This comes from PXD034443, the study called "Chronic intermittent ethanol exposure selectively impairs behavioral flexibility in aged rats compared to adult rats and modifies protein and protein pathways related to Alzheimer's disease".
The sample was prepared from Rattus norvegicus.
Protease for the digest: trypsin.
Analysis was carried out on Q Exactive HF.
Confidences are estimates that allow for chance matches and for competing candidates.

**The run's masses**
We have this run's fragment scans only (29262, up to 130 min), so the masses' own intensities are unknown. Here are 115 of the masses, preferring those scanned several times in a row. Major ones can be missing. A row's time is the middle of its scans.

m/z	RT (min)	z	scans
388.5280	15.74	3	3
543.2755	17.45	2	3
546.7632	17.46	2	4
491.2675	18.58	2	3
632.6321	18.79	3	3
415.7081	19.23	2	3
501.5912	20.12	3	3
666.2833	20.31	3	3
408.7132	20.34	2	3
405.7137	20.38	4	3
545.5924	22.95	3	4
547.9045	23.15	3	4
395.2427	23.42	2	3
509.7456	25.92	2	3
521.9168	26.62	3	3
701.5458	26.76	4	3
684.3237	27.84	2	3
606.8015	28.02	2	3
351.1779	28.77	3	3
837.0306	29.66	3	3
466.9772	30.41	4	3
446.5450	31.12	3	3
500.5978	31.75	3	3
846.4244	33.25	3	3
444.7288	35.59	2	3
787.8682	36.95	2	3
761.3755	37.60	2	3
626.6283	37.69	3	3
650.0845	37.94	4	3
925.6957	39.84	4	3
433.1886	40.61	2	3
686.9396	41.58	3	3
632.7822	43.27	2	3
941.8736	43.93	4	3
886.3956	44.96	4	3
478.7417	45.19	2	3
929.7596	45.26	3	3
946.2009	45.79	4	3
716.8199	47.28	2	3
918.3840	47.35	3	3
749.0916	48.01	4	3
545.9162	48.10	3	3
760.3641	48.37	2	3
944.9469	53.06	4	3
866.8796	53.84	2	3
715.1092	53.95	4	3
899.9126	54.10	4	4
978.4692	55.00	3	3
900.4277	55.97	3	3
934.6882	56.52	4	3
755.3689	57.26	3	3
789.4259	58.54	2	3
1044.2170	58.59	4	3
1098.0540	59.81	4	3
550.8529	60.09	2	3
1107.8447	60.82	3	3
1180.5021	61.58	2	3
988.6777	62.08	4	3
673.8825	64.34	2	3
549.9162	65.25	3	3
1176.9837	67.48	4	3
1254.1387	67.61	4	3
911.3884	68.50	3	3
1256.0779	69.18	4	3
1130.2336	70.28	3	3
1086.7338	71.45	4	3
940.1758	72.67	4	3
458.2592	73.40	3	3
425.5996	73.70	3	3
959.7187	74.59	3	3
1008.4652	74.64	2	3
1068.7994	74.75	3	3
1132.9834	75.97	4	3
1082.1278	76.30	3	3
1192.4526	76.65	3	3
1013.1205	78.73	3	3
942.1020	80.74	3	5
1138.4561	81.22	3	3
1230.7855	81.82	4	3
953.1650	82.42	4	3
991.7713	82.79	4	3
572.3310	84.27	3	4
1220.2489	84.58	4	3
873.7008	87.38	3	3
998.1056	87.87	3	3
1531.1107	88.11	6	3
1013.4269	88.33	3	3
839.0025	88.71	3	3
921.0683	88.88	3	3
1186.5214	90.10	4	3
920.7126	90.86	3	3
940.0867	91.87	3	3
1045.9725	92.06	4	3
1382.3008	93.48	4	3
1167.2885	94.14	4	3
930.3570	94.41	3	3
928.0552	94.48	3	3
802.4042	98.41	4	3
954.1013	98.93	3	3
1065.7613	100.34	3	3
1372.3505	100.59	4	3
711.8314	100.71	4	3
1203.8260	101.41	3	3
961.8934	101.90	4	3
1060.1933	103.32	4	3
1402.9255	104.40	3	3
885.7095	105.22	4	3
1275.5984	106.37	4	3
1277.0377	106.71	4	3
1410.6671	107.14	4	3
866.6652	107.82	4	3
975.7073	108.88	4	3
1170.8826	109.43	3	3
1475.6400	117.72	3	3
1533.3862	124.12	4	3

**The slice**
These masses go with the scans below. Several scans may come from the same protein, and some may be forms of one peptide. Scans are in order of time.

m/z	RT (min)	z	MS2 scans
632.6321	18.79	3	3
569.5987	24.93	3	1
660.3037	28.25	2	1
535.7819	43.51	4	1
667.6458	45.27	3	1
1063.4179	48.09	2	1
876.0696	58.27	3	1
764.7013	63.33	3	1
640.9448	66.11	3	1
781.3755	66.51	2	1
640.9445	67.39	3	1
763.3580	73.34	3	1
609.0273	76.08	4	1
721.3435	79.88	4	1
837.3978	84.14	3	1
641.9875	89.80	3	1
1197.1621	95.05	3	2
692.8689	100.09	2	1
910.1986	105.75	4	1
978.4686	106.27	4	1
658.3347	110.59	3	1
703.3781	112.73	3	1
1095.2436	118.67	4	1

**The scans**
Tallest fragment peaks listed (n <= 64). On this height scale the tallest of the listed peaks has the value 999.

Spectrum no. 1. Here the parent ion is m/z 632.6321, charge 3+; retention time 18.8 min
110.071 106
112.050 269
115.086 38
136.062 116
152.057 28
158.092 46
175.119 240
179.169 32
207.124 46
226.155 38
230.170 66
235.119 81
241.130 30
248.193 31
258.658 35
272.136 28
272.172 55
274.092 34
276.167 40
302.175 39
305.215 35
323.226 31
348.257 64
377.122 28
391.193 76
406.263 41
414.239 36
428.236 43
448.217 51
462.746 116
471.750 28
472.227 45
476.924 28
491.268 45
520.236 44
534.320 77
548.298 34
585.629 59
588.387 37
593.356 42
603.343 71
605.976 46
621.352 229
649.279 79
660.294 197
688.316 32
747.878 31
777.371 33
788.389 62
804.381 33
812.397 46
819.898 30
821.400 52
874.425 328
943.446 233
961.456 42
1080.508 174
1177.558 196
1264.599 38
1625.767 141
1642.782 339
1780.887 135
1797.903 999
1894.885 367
Peak assignments:
175.119  y1
258.658  y4(2+)
603.343  y5
302.175  y5(2+)
1080.508  y9
534.320  b2
158.092  y1-NH3
1264.599  y11-H3PO4
812.397  b12-H3PO4(2+)
305.215  tag ion
Putative peptide: (tmtpro)-QTTT(ph)PGS(ph)RSRNAR, probability 0.25; (tmtpro)-QTT(ph)T(ph)PGSRSRNAR, probability 0.10; (tmtpro)-QTT(ph)TPGS(ph)RSRNAR, probability 0.05
The peaks do not settle the modification site.

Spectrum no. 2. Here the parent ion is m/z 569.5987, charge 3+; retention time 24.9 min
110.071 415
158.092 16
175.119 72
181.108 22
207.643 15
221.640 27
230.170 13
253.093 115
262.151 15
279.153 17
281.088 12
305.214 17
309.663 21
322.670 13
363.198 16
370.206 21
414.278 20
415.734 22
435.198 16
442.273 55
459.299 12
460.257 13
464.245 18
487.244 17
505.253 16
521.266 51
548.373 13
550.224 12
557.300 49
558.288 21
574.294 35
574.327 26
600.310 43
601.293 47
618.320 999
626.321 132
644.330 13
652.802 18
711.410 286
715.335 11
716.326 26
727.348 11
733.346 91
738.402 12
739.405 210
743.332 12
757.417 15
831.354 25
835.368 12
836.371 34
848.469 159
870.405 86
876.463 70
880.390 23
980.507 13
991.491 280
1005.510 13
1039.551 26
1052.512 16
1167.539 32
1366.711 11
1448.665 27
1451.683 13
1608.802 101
Peak assignments:
175.119  y1
262.151  y2
363.198  y3
464.245  y4
521.266  y5
618.320  y6
309.663  y6(2+)
733.346  y7
870.405  y8
442.273  b1
221.640  b1(2+)
557.300  b2
279.153  b2(2+)
158.092  y1-NH3
600.310  y6-H2O
601.293  y6-NH3
715.335  y7-H2O
716.326  y7-NH3
1052.512  y10-H3PO4
1167.539  y11-H3PO4
626.321  b3-H3PO4
739.405  b4-H3PO4
370.206  b4-H3PO4(2+)
876.463  b5-H3PO4
991.491  b6-H3PO4
414.278  a1
253.093  internal HD
281.088  internal S(ph)L
110.071  immonium H
305.214  tag ion
Putative peptide: (tmtpro)-HDS(ph)LHDPGTTSR, probability 0.99

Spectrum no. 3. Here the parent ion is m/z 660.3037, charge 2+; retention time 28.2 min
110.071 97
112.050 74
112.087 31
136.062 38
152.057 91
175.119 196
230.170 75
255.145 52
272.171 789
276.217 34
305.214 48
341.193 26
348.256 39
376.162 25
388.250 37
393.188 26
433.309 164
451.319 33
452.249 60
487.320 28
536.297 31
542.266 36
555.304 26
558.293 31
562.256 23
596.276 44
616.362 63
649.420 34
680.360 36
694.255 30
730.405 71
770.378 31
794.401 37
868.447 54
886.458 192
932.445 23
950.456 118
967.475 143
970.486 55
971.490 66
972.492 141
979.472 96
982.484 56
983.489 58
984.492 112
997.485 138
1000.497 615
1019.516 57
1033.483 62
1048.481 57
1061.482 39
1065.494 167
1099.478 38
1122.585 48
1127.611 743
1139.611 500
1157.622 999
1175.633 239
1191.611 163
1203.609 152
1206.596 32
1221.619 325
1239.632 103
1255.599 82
Peak assignments:
175.119  y1
272.171  y2
452.249  b1
680.360  b3
794.401  b4
255.145  y2-NH3
341.193  y3-H3PO4
542.266  y5-H3PO4
770.378  y7-H3PO4
487.320  b2-CH4SO
616.362  b3-CH4SO
730.405  b4-CH4SO
950.456  b6-H3PO4
112.087  immonium R-NH3
305.214  tag ion
Putative peptide: (tmtpro)-M(ox)VENSS(ph)PR, probability 0.95

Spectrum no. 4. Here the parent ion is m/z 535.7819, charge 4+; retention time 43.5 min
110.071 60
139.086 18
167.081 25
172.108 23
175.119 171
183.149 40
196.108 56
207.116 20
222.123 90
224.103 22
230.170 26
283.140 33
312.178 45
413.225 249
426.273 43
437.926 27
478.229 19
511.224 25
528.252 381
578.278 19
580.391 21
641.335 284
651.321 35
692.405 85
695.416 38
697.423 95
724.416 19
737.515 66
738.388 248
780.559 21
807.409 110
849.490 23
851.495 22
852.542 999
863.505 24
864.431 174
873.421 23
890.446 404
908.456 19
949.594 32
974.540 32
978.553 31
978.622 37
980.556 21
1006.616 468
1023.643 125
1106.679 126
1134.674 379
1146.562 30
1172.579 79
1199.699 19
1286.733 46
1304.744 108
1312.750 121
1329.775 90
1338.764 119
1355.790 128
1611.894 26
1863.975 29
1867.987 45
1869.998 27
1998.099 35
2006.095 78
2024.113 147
Peak assignments:
175.119  y1
312.178  y2
413.225  y3
207.116  y3(2+)
528.252  y4
641.335  y5
738.388  y6
737.515  b1
852.542  b2
949.594  b3
1006.616  b4
1134.674  b5
511.224  y4-NH3
807.409  y7-H3PO4
908.456  y8-H3PO4
1304.744  b7-H3PO4
978.622  a4
1106.679  a5
283.140  internal PGQ
110.071  immonium H
Putative peptide: (tmtpro)-K(tmtpro)DPGQTS(ph)PLDTHR, probability 0.98

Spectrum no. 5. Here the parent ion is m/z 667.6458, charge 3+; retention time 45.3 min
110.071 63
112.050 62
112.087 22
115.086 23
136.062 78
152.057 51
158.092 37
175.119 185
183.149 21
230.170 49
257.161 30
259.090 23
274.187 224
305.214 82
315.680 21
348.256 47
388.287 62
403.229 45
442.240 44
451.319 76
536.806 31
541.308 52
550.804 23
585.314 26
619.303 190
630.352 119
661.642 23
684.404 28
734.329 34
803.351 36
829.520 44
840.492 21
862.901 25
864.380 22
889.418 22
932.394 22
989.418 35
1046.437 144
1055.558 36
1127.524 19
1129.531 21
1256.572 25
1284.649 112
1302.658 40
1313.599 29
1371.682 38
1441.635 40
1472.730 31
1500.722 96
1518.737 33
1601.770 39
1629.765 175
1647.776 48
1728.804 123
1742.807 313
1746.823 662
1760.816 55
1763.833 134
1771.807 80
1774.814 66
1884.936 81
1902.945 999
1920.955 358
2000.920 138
Peak assignments:
175.119  y1
274.187  y2
403.229  y3
619.303  y5
734.329  y6
550.804  b8(2+)
864.380  b13(2+)
158.092  y1-NH3
257.161  y2-NH3
803.351  y7-H3PO4
932.394  y8-H3PO4
989.418  y9-H3PO4
1046.437  y10-H3PO4
1256.572  y12-H3PO4
1313.599  y13-H3PO4
630.352  b3-NH3
315.680  b3-NH3(2+)
840.492  b5-NH3
585.314  b9-H3PO4(2+)
1284.649  b10-H3PO4
1371.682  b11-H3PO4
1500.722  b12-H3PO4
1629.765  b13-H3PO4
661.642  parent-H2O(3+)
2000.920  parent
112.087  immonium R-NH3
305.214  tag ion
Putative peptide: (tmtpro)-REGPIGGES(ph)DSEEVR, probability 0.99

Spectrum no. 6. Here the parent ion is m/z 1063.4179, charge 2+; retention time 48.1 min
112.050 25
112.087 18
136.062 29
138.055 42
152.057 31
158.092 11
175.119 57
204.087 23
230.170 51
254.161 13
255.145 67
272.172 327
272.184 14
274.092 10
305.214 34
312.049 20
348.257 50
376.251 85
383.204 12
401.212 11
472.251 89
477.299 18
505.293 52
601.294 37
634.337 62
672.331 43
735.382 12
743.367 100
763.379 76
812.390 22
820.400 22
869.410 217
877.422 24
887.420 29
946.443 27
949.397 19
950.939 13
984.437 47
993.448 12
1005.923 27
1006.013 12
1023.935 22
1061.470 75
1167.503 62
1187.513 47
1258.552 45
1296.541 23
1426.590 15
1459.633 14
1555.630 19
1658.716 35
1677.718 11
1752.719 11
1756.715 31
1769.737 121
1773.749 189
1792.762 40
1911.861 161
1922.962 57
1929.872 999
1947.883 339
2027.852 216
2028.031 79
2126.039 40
Peak assignments:
175.119  y1
272.172  y2
401.212  y3
472.251  y4
601.294  y5
672.331  y6
743.367  y7
376.251  b1
505.293  b2
634.337  b3
763.379  b4
820.400  b5
877.422  b6
158.092  y1-NH3
254.161  y2-H2O
255.145  y2-NH3
383.204  y3-H2O
812.390  y8-H3PO4
869.410  y9-H3PO4
984.437  y10-H3PO4
946.443  b7-H3PO4
1061.470  b8-H3PO4
348.257  a1
477.299  a2
735.382  a4
112.087  immonium R-NH3
305.214  tag ion
Putative peptide: (tmtpro)-AEEEGGS(ph)DGS(ph)AAEAEPR, probability 0.99

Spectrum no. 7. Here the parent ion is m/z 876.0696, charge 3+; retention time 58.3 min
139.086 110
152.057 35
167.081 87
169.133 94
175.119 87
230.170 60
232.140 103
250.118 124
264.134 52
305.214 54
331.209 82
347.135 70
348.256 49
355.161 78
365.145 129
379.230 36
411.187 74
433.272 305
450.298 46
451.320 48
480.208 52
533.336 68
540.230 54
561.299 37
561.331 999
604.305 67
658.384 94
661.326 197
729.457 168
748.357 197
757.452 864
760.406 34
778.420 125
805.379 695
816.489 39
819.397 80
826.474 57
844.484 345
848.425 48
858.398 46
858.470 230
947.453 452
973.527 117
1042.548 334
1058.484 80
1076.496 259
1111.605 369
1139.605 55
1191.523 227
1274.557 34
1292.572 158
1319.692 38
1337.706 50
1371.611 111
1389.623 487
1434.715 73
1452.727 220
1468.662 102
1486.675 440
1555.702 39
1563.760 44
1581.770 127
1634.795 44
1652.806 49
Peak assignments:
175.119  y1
232.140  y2
331.209  y3
604.305  y6
661.326  y7
748.357  y8
805.379  y9
947.453  y11
1076.496  y12
1191.523  y13
1292.572  y14
1389.623  y15
1486.675  y16
433.272  b1
561.331  b2
658.384  b3
757.452  b4
844.484  b5
973.527  b6
858.398  y10-H2O
1058.484  y12-H2O
1274.557  y14-H2O
1371.611  y15-H2O
1468.662  y16-H2O
1555.702  y17-H3PO4
826.474  b5-H2O
1042.548  b7-H3PO4
1139.605  b8-H3PO4
1337.706  b10-H3PO4
1452.727  b11-H3PO4
1581.770  b12-H3PO4
1652.806  b13-H3PO4
533.336  a2
729.457  a4
816.489  a5
411.187  internal PPTD
540.230  internal PPTDE
305.214  tag ion
Putative peptide: (tmtpro)-QQPVSES(ph)PPTDEAAGSGGSEVGR, probability 0.99

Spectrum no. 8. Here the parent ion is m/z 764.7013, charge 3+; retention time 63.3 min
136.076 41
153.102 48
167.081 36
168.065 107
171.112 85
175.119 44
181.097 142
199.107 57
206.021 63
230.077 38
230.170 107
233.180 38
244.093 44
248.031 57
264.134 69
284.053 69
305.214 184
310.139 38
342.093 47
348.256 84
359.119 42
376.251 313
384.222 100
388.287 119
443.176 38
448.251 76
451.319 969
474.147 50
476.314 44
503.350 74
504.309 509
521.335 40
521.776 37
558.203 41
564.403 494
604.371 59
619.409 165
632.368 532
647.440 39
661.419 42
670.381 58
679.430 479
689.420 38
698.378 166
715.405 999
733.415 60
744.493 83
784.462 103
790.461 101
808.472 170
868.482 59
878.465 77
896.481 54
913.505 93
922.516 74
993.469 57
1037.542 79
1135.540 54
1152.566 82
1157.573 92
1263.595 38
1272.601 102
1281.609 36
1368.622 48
Peak assignments:
451.319  y1
564.403  y2
679.430  y3
808.472  y4
922.516  y5
1037.542  y6
1152.566  y7
1281.609  y8
376.251  b1
504.309  b2
632.368  b3
661.419  y3-H2O
790.461  y4-H2O
1135.540  y7-NH3
1263.595  y8-H2O
715.405  b4-H3PO4
913.505  b6-H3PO4
993.469  b6-H2O
1157.573  b8-H3PO4
1272.601  b9-H3PO4
348.256  a1
476.314  a2
604.371  a3
171.112  internal PT-CO
181.097  internal PT-H2O
199.107  internal PT
230.077  internal DN
244.093  internal NE
359.119  internal DNE
443.176  internal PTED
474.147  internal EDDN
558.203  internal PTEDD
305.214  tag ion
Putative peptide: (tmtpro)-AQQT(ph)PTEDDNEDLK(tmtpro), probability 0.75; (tmtpro)-AQQTPT(ph)EDDNEDLK(tmtpro), probability 0.25
The peaks do not settle the modification site.

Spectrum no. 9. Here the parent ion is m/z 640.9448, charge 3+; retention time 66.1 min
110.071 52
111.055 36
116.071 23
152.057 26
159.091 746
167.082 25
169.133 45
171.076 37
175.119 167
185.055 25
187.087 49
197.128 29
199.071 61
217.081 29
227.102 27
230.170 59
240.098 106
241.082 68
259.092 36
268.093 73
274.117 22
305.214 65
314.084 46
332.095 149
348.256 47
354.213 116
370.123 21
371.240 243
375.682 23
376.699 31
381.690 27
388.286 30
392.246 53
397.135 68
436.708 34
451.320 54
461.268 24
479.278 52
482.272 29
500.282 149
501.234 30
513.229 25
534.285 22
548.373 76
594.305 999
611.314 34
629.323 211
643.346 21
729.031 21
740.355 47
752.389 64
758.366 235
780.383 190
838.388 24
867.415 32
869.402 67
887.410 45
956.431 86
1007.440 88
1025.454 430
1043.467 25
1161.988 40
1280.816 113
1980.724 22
Peak assignments:
175.119  y1
371.240  y3
500.282  y4
629.323  y5
758.366  y6
887.410  y7
392.246  b1
479.278  b2
594.305  b3
780.383  b4
867.415  b5
354.213  y3-NH3
482.272  y4-H2O
611.314  y5-H2O
740.355  y6-H2O
869.402  y7-H2O
956.431  y8-H3PO4
1043.467  y9-H3PO4
461.268  b2-H2O
752.389  a4
169.133  internal PV-CO
197.128  internal PV
227.102  internal EP
241.082  internal EE-H2O
259.092  internal EE
274.117  internal WS
159.091  immonium W
305.214  tag ion
Putative peptide: (tmtpro)-SSDWSS(ph)EEEEPVR, probability 0.98

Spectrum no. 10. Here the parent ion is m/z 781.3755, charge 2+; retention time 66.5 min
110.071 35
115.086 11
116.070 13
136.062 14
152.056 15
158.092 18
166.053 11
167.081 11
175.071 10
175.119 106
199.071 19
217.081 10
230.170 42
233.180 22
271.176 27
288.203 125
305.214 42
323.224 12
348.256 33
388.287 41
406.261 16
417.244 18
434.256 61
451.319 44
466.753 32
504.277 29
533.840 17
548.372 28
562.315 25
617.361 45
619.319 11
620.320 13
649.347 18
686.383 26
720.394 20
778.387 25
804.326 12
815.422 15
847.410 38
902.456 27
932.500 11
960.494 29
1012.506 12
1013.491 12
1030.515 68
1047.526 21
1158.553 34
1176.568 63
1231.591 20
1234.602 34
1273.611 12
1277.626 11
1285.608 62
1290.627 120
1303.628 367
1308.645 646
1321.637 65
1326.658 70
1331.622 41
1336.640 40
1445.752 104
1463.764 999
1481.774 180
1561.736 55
Peak assignments:
175.119  y1
288.203  y2
417.244  y3
504.277  y4
617.361  y5
434.256  b1
562.315  b2
649.347  b3
778.387  b4
158.092  y1-NH3
271.176  y2-NH3
686.383  y6-H3PO4
815.422  y7-H3PO4
902.456  y8-H3PO4
1030.515  y9-H3PO4
847.410  b5-H3PO4
960.494  b6-H3PO4
1047.526  b7-H3PO4
1176.568  b8-H3PO4
406.261  a1
1561.736  parent
305.214  tag ion
Putative peptide: (tmtpro)-EQSES(ph)LSELR, probability 0.99

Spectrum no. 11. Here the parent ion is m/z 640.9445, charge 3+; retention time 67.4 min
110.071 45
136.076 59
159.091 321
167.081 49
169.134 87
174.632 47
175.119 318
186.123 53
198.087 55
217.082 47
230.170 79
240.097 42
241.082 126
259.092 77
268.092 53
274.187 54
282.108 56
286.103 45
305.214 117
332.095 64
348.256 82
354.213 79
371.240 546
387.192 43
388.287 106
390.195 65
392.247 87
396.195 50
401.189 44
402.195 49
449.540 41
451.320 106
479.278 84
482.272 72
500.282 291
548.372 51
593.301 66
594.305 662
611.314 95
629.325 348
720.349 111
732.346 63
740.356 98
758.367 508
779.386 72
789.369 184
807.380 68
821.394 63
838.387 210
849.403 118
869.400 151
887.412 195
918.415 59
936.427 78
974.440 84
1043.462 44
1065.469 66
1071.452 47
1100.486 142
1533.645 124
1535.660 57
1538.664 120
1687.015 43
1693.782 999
Same precursor as scan 9. A modification may sit on another residue here, which would move the fragments between the two sites. Recurring here: that scan's b2, b3, y1, y3, y4, y5, y6 and y7.
Peak assignments:
175.119  y1
274.187  y2
371.240  y3
186.123  y3(2+)
500.282  y4
629.325  y5
758.367  y6
887.412  y7
974.440  y8
392.247  b1
479.278  b2
594.305  b3
354.213  y3-NH3
482.272  y4-H2O
611.314  y5-H2O
740.356  y6-H2O
869.400  y7-H2O
1043.462  y9-H3PO4
849.403  b5-H3PO4
217.082  internal SE
241.082  internal EE-H2O
259.092  internal EE
159.091  immonium W
305.214  tag ion
Putative peptide: (tmtpro)-SSDWS(ph)SEEEEPVR, probability 0.90; (tmtpro)-SSDWSS(ph)EEEEPVR, probability 0.05
The peaks do not settle the modification site.

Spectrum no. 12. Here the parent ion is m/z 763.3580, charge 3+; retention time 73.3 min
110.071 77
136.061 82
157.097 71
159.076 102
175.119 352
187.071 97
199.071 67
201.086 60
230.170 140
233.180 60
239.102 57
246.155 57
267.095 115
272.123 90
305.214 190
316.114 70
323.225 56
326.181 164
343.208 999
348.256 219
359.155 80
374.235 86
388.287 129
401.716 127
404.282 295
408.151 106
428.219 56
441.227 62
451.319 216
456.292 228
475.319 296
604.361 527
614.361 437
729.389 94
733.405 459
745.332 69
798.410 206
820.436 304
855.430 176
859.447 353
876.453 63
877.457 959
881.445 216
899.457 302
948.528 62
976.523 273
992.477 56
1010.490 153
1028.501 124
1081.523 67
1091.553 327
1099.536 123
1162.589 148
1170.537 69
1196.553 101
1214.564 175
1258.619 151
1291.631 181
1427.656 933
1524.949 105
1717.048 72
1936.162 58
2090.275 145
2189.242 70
Peak assignments:
175.119  y1
246.155  y2
343.208  y3
456.292  y4
614.361  y6
729.389  y7
404.282  b1
475.319  b2
604.361  b3
733.405  b4
820.436  b5
877.457  b6
976.523  b7
1091.553  b8
1162.589  b9
1291.631  b10
326.181  y3-NH3
798.410  y8-H3PO4
899.457  y9-H3PO4
1028.501  y10-H3PO4
1099.536  y11-H3PO4
1214.564  y12-H3PO4
859.447  b6-H2O
948.528  a7
157.097  internal GV
159.076  internal GT
187.071  internal DA
201.086  internal AE
272.123  internal GVD
316.114  internal DAE
359.155  internal SGVD
305.214  tag ion
Putative peptide: (tmtpro)-VAEESGVDAETS(ph)DGTLPAR, probability 0.98

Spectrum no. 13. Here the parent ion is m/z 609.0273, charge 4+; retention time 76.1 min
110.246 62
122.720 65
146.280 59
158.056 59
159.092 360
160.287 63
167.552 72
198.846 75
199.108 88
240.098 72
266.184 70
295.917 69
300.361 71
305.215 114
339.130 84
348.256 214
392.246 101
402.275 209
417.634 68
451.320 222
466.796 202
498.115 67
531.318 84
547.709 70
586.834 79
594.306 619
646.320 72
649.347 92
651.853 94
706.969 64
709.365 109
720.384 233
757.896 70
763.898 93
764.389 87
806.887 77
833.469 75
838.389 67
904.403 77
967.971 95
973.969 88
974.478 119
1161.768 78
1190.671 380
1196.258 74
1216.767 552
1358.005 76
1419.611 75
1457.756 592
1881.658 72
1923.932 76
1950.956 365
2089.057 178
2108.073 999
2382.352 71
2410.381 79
Peak assignments:
451.320  y1
402.275  y4(2+)
466.796  y5(2+)
531.318  y6(2+)
1190.671  y7
392.246  b1
594.306  b3
586.834  y7-H2O(2+)
651.853  y8-NH3(2+)
159.092  immonium W
305.215  tag ion
Putative peptide: (tmtpro)-SSDWS(ph)S(ph)EEEEPVRK(tmtpro), probability 0.98

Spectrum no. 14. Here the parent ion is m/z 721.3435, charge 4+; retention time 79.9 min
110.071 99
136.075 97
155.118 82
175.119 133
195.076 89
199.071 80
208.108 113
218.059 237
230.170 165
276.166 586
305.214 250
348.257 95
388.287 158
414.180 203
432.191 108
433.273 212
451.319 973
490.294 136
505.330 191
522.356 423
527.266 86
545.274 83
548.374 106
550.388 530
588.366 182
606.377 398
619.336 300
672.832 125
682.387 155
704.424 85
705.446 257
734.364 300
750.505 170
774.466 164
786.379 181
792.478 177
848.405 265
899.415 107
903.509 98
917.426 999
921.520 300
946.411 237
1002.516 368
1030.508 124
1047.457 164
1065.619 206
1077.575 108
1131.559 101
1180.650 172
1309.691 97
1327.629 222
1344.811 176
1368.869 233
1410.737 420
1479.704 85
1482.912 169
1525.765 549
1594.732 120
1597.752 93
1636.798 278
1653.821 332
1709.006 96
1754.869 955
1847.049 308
Peak assignments:
175.119  y1
276.166  y2
1065.619  y6
1180.650  y7
1309.691  y8
1410.737  y9
1525.765  y10
1653.821  y11
1754.869  y12
433.273  b1
490.294  b2
619.336  b3
734.364  b4
848.405  b5
1636.798  y11-NH3
917.426  b6-H3PO4
1030.508  b7-H3PO4
1131.559  b8-H3PO4
305.214  tag ion
Putative peptide: (tmtpro)-QGEDNS(ph)ITQDTEDLEK(tmtpro)DTR, probability 0.98

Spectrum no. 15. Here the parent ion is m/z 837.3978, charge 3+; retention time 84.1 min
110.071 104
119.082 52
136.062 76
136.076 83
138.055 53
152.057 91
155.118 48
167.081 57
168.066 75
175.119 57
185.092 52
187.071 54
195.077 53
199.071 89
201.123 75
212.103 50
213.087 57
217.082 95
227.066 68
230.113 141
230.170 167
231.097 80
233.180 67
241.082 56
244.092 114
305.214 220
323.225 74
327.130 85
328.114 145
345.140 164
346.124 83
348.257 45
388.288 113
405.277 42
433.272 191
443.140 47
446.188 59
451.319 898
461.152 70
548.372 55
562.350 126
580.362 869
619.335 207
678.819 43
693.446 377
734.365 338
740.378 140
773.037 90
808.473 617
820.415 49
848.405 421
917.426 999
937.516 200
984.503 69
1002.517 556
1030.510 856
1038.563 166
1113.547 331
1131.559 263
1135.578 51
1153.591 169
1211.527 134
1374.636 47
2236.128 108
Relative to scan 14, the neutral mass is about 372.17 Da lighter. The peaks in common include scan 14's b1, b3, b4 and b5. Moved by the same mass: scan 14's y6 to 693.446 (y3 here), y7 to 808.473 (y4 here), y8 to 937.516 (y5 here), y9 to 1038.563 (y6 here), y10 to 1153.591 (y7 here).
Peak assignments:
451.319  y1
580.362  y2
693.446  y3
808.473  y4
937.516  y5
1038.563  y6
1153.591  y7
433.272  b1
619.335  b3
734.365  b4
848.405  b5
562.350  y2-H2O
1135.578  y7-H2O
917.426  b6-H3PO4
1030.510  b7-H3PO4
1131.559  b8-H3PO4
1211.527  b8-H2O
1374.636  b10-H3PO4
405.277  a1
820.415  a5
187.071  internal GE
199.071  internal DT-H2O
212.103  internal TQ-H2O
213.087  internal TE-H2O
217.082  internal DT
230.113  internal TQ
231.097  internal TE
244.092  internal QD
327.130  internal TQD-H2O
328.114  internal DTE-H2O
345.140  internal TQD
346.124  internal DTE
446.188  internal TQDT
461.152  internal DTED
305.214  tag ion
Putative peptide: (tmtpro)-QGEDNS(ph)ITQDTEDLEK(tmtpro), probability 0.98

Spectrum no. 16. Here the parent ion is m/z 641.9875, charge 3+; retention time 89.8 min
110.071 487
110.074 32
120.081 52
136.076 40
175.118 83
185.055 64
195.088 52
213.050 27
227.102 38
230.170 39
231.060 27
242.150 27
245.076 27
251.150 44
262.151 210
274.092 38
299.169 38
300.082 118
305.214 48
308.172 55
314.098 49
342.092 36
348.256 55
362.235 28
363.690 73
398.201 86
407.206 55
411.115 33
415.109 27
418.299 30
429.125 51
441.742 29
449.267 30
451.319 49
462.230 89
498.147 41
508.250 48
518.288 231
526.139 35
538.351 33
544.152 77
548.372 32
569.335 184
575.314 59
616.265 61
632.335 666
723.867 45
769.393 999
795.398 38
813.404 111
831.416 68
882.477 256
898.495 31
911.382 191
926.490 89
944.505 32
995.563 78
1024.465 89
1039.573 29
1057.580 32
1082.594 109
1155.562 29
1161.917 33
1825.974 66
Peak assignments:
175.118  y1
262.151  y2
462.230  y4
575.314  y5
632.335  y6
769.393  y7
882.477  y8
441.742  y8(2+)
995.563  y9
1082.594  y10
362.235  b1
449.267  b2
616.265  b3
1155.562  b8
518.288  b3-H3PO4
831.416  b6-H3PO4
911.382  b6-H2O
944.505  b7-H3PO4
1024.465  b7-H2O
1057.580  b8-H3PO4
195.088  internal HG
227.102  internal PE
242.150  internal GIA
251.150  internal IH
308.172  internal IHG
110.071  immonium H
305.214  tag ion
Putative peptide: (tmtpro)-GSS(ph)PESLIHGIAESR, probability 0.98

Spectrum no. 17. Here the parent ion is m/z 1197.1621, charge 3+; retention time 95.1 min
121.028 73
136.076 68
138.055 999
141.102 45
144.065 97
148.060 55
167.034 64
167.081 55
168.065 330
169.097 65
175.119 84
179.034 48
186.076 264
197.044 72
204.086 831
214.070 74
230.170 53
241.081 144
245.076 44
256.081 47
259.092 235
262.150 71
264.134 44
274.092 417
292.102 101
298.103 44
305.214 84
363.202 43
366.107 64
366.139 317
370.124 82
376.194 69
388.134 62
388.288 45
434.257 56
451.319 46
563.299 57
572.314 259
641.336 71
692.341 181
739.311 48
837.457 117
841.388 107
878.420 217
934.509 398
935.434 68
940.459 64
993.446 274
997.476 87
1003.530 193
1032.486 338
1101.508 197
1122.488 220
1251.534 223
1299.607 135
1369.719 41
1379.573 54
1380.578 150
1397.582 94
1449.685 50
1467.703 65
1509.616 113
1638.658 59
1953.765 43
Peak assignments:
175.119  y1
262.150  y2
376.194  y3
572.314  y5
739.311  y6
935.434  y8
1032.486  y9
1397.582  y12
434.257  b1
563.299  b2
692.341  b3
878.420  b4
993.446  b5
1122.488  b6
1251.534  b7
1380.578  b8
1509.616  b9
1638.658  b10
1953.765  b13
641.336  y6-H3PO4
837.457  y8-H3PO4
934.509  y9-H3PO4
1101.508  y10-H3PO4
1299.607  y12-H3PO4
1379.573  y12-H2O
1467.703  y14-H3PO4
366.107  internal PTS(ph)
370.124  internal EEE-H2O
388.134  internal EEE
305.214  tag ion
Putative peptide: (tmtpro)-EEEWDEEEEEEADAPAPTS(ph)PPVS(ph)PVNSR, probability 0.99

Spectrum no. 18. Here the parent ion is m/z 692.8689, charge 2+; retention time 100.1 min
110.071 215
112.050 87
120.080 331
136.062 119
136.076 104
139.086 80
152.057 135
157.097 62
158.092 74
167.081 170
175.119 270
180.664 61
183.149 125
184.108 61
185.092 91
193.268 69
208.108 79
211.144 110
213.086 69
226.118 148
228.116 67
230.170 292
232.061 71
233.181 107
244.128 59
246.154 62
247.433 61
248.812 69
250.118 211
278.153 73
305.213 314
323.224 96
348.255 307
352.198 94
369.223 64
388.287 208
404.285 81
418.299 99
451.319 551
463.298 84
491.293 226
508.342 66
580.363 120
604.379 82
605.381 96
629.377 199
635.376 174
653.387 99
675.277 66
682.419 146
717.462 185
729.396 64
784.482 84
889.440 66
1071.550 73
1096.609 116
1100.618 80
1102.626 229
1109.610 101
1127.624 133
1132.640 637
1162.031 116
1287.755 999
Peak assignments:
175.119  y1
246.154  y2
491.293  b1
604.379  b2
717.462  b3
158.092  y1-NH3
463.298  a1
305.213  tag ion
Putative peptide: (tmtpro)-WILPS(ph)SAAR, probability 0.40; (tmtpro)-WILPSS(ph)AAR, probability 0.20
The peaks do not settle the modification site.

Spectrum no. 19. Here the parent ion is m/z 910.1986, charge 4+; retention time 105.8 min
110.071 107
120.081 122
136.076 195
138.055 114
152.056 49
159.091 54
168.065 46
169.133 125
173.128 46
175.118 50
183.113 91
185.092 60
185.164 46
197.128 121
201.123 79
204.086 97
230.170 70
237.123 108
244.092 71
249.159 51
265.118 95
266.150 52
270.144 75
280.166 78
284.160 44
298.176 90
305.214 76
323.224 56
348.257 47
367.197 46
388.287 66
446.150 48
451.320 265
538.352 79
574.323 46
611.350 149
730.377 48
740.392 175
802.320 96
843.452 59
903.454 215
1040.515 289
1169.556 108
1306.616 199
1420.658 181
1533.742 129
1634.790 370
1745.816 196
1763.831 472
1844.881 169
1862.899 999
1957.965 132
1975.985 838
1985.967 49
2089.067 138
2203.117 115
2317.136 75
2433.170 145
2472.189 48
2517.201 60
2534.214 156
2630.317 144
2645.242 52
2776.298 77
Peak assignments:
451.320  y1
611.350  y2
740.392  y3
903.454  y4
1040.515  y5
1169.556  y6
1306.616  y7
1420.658  y8
1533.742  y9
1634.790  y10
1763.831  y11
1862.899  y12
1975.985  y13
2089.067  y14
2203.117  y15
2433.170  y17
2534.214  y18
201.123  b2
1745.816  y11-H2O
1844.881  y12-H2O
1957.965  y13-H2O
2517.201  y18-NH3
2645.242  y19-NH3
183.113  b2-H2O
270.144  b3-H2O
367.197  b4-H2O
730.377  b7-H2O
843.452  b8-H2O
1985.967  b18-H2O
173.128  a2
169.133  internal PV-CO
185.092  internal SP
197.128  internal PV
237.123  internal TY-CO
244.092  internal DQ
265.118  internal TY
266.150  internal SPV-H2O
280.166  internal PVT-H2O
284.160  internal SPV
298.176  internal PVT
446.150  internal TDDN
574.323  internal PVTYI
110.071  immonium H
136.076  immonium Y
305.214  tag ion
Putative peptide: LSSPVTYIDQTDDNIIVETLNHEHYEC(cam)K(tmtpro), probability 0.99

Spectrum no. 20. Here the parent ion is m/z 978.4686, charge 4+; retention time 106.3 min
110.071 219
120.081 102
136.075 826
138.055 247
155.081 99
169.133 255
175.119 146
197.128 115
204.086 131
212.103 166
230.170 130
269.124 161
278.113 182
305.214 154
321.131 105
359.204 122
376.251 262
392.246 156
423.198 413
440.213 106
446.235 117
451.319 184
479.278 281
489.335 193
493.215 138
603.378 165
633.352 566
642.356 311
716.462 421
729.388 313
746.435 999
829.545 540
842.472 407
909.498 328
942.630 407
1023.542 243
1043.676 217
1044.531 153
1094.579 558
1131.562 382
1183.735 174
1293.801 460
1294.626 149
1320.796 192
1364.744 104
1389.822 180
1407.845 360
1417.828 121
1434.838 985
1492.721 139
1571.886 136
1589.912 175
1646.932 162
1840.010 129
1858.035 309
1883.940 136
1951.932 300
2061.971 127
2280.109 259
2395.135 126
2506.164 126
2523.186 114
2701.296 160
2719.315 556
Peak assignments: -
Putative peptide: no reliable match

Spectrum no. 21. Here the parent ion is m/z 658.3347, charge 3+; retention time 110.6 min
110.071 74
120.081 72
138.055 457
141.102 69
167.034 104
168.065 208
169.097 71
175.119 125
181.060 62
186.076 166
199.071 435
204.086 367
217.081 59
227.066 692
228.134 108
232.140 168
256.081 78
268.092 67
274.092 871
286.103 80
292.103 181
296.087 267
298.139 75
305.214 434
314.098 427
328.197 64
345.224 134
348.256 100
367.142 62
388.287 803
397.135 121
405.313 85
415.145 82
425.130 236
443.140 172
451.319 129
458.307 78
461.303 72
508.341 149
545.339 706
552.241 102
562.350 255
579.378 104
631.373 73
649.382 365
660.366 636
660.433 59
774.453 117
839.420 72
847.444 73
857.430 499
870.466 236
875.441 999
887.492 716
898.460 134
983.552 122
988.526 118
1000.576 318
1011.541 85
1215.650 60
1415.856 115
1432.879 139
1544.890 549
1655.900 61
Peak assignments:
175.119  y1
232.140  y2
345.224  y3
458.307  y4
545.339  y5
660.366  y6
887.492  y8
1000.576  y9
1432.879  y10
328.197  y3-NH3
870.466  y8-NH3
983.552  y9-NH3
1415.856  y10-NH3
1544.890  y11-NH3
227.066  b2-H3PO4
314.098  b3-H3PO4
443.140  b4-H3PO4
875.441  b5-H3PO4
988.526  b6-H3PO4
1215.650  b8-H3PO4
199.071  internal SE-H2O
217.081  internal SE
228.134  internal LN
562.350  internal EK(tmtpro)
631.373  internal SEK(tmtpro)-H2O
649.382  internal SEK(tmtpro)
660.433  internal K(tmtpro)LN
305.214  tag ion
Putative peptide: (ac)-S(ph)DSEK(tmtpro)LNLDSIIGR, probability 0.80; (ac)-SDS(ph)EK(tmtpro)LNLDSIIGR, probability 0.20
The peaks do not settle the modification site.

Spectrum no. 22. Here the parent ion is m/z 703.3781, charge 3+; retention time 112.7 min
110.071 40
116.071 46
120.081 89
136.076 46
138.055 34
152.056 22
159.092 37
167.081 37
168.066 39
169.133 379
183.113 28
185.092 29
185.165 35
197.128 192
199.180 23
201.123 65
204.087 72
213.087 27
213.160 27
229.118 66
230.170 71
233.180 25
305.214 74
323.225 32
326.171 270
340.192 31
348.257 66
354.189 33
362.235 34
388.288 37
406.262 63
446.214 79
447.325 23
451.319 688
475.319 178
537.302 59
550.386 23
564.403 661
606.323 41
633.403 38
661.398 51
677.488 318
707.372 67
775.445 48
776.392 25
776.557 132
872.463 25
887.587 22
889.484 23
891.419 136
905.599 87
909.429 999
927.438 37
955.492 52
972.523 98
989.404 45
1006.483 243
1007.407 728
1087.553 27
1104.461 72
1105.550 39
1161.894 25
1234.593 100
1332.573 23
Peak assignments:
451.319  y1
564.403  y2
677.488  y3
776.557  y4
905.599  y5
406.262  b1
537.302  b2
1007.407  b6
1104.461  b7
1332.573  b9
887.587  y5-H2O
606.323  b3-H3PO4
707.372  b4-H3PO4
909.429  b6-H3PO4
989.404  b6-H2O
1006.483  b7-H3PO4
1105.550  b8-H3PO4
1234.593  b9-H3PO4
169.133  internal PV-CO
185.092  internal DP-CO
185.165  internal VL-CO
197.128  internal PV
201.123  internal VE-CO
213.087  internal DP
213.160  internal VL
229.118  internal VE
326.171  internal PVE
305.214  tag ion
Putative peptide: (tmtpro)-TMS(ph)TSDPVEVLIK(tmtpro), probability 0.80; (tmtpro)-TMST(ph)SDPVEVLIK(tmtpro), probability 0.15
The peaks do not settle the modification site.

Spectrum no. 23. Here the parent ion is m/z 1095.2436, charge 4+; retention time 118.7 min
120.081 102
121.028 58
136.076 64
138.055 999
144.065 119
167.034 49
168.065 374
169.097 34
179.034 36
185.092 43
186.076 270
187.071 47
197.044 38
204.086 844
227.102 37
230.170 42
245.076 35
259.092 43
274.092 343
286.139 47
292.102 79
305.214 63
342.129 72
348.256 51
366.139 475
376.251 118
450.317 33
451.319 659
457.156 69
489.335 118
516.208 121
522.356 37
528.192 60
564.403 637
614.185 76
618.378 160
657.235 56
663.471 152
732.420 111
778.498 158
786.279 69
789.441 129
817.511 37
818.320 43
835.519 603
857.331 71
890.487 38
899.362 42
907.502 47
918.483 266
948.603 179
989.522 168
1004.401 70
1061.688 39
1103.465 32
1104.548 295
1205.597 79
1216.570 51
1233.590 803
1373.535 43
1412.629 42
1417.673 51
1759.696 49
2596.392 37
Peak assignments:
451.319  y1
564.403  y2
663.471  y3
778.498  y4
835.519  y5
948.603  y6
1061.688  y7
376.251  b1
489.335  b2
618.378  b3
732.420  b4
789.441  b5
918.483  b6
989.522  b7
1104.548  b8
1233.590  b9
1417.673  b11
817.511  y5-H2O
1216.570  b9-NH3
348.256  a1
890.487  a6
1205.597  a9
185.092  internal PS
187.071  internal GE
227.102  internal EP
245.076  internal DE
259.092  internal EE
286.139  internal LGD
342.129  internal DEP
457.156  internal DPED
614.185  internal PSFS(ph)D
120.081  immonium F
305.214  tag ion
Putative peptide: (tmtpro)-ALENGEADEPSFS(ph)DPEDFVDDVS(ph)EEELLGDVLK(tmtpro), probability 0.85; (tmtpro)-ALENGEADEPS(ph)FS(ph)DPEDFVDDVSEEELLGDVLK(tmtpro), probability 0.05; (tmtpro)-ALENGEADEPS(ph)FSDPEDFVDDVS(ph)EEELLGDVLK(tmtpro), probability 0.05
The peaks do not settle the modification site.

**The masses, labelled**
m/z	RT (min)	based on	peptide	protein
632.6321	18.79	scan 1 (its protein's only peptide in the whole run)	(tmtpro)-QTTT(ph)PGS(ph)RSRNAR (only a guess)	RCG50236 (A6JZ79), if the peptide is right (rests on one peptide)
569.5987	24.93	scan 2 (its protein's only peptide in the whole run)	(tmtpro)-HDS(ph)LHDPGTTSR	Anks1a (rests on one peptide)
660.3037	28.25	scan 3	(tmtpro)-M(ox)VENSS(ph)PR	Plekha6
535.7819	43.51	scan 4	(tmtpro)-K(tmtpro)DPGQTS(ph)PLDTHR	Plekha6
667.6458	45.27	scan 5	(tmtpro)-REGPIGGES(ph)DSEEVR	Mtcl3
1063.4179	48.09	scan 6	(tmtpro)-AEEEGGS(ph)DGS(ph)AAEAEPR	Eif3b
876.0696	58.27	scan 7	(tmtpro)-QQPVSES(ph)PPTDEAAGSGGSEVGR	Eif3b
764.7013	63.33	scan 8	(tmtpro)-AQQT(ph)PTEDDNEDLK(tmtpro) (site uncertain)	Mtcl3
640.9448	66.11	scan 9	(tmtpro)-SSDWSS(ph)EEEEPVR	Atl1
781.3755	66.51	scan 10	(tmtpro)-EQSES(ph)LSELR	Mtcl3
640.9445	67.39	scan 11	(tmtpro)-SSDWS(ph)SEEEEPVR (site uncertain)	Atl1
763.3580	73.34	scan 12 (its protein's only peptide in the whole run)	(tmtpro)-VAEESGVDAETS(ph)DGTLPAR	Abca1 (rests on one peptide)
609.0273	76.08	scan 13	(tmtpro)-SSDWS(ph)S(ph)EEEEPVRK(tmtpro)	Atl1
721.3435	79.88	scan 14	(tmtpro)-QGEDNS(ph)ITQDTEDLEK(tmtpro)DTR	Mtdh
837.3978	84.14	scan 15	(tmtpro)-QGEDNS(ph)ITQDTEDLEK(tmtpro)	Mtdh
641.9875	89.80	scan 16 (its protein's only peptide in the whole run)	(tmtpro)-GSS(ph)PESLIHGIAESR	Dock11 (rests on one peptide)
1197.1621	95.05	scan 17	(tmtpro)-EEEWDEEEEEEADAPAPTS(ph)PPVS(ph)PVNSR	Htt
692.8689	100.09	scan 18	(tmtpro)-WILPS(ph)SAAR (only a guess)	Htt, if the peptide is right
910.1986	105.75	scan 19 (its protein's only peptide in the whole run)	LSSPVTYIDQTDDNIIVETLNHEHYEC(cam)K(tmtpro)	Maoa (rests on one peptide)
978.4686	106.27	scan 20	unknown	-
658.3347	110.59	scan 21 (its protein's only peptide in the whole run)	(ac)-S(ph)DSEK(tmtpro)LNLDSIIGR (site uncertain)	Ppp1ca (rests on one peptide)
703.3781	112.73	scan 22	(tmtpro)-TMS(ph)TSDPVEVLIK(tmtpro) (site uncertain)	Mtdh
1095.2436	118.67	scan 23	(tmtpro)-ALENGEADEPSFS(ph)DPEDFVDDVS(ph)EEELLGDVLK(tmtpro) (site uncertain)	Eif3b

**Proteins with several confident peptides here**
- Scans 3 and 4: 2 peptides of Pleckstrin homology domain containing A6 (Plekha6, A0A8I6AI30). These scans cover residues 567-574 and 856-868 of its 1171 residues.
- Scans 5, 8 and 10: 3 peptides of MTCL family member 3 (Mtcl3, A0ABK0L8H3). These scans cover residues 510-523, 634-643 and 770-784 of its 974 residues.
- Scans 6, 7 and 23: 3 peptides of Eukaryotic translation initiation factor 3 subunit B (Eif3b, Q4G061). These scans cover residues 22-44 and 108-157 of its 797 residues.
- Scans 9, 11 and 13: 2 peptides of Atlastin-1 (Atl1, Q6PST4). These scans cover residues 18-31 of its 558 residues.
- Scans 14, 15 and 22: 3 peptides of Protein LYRIC (Mtdh, Q9Z1W6). These scans cover residues 451-469 and 491-503 of its 581 residues.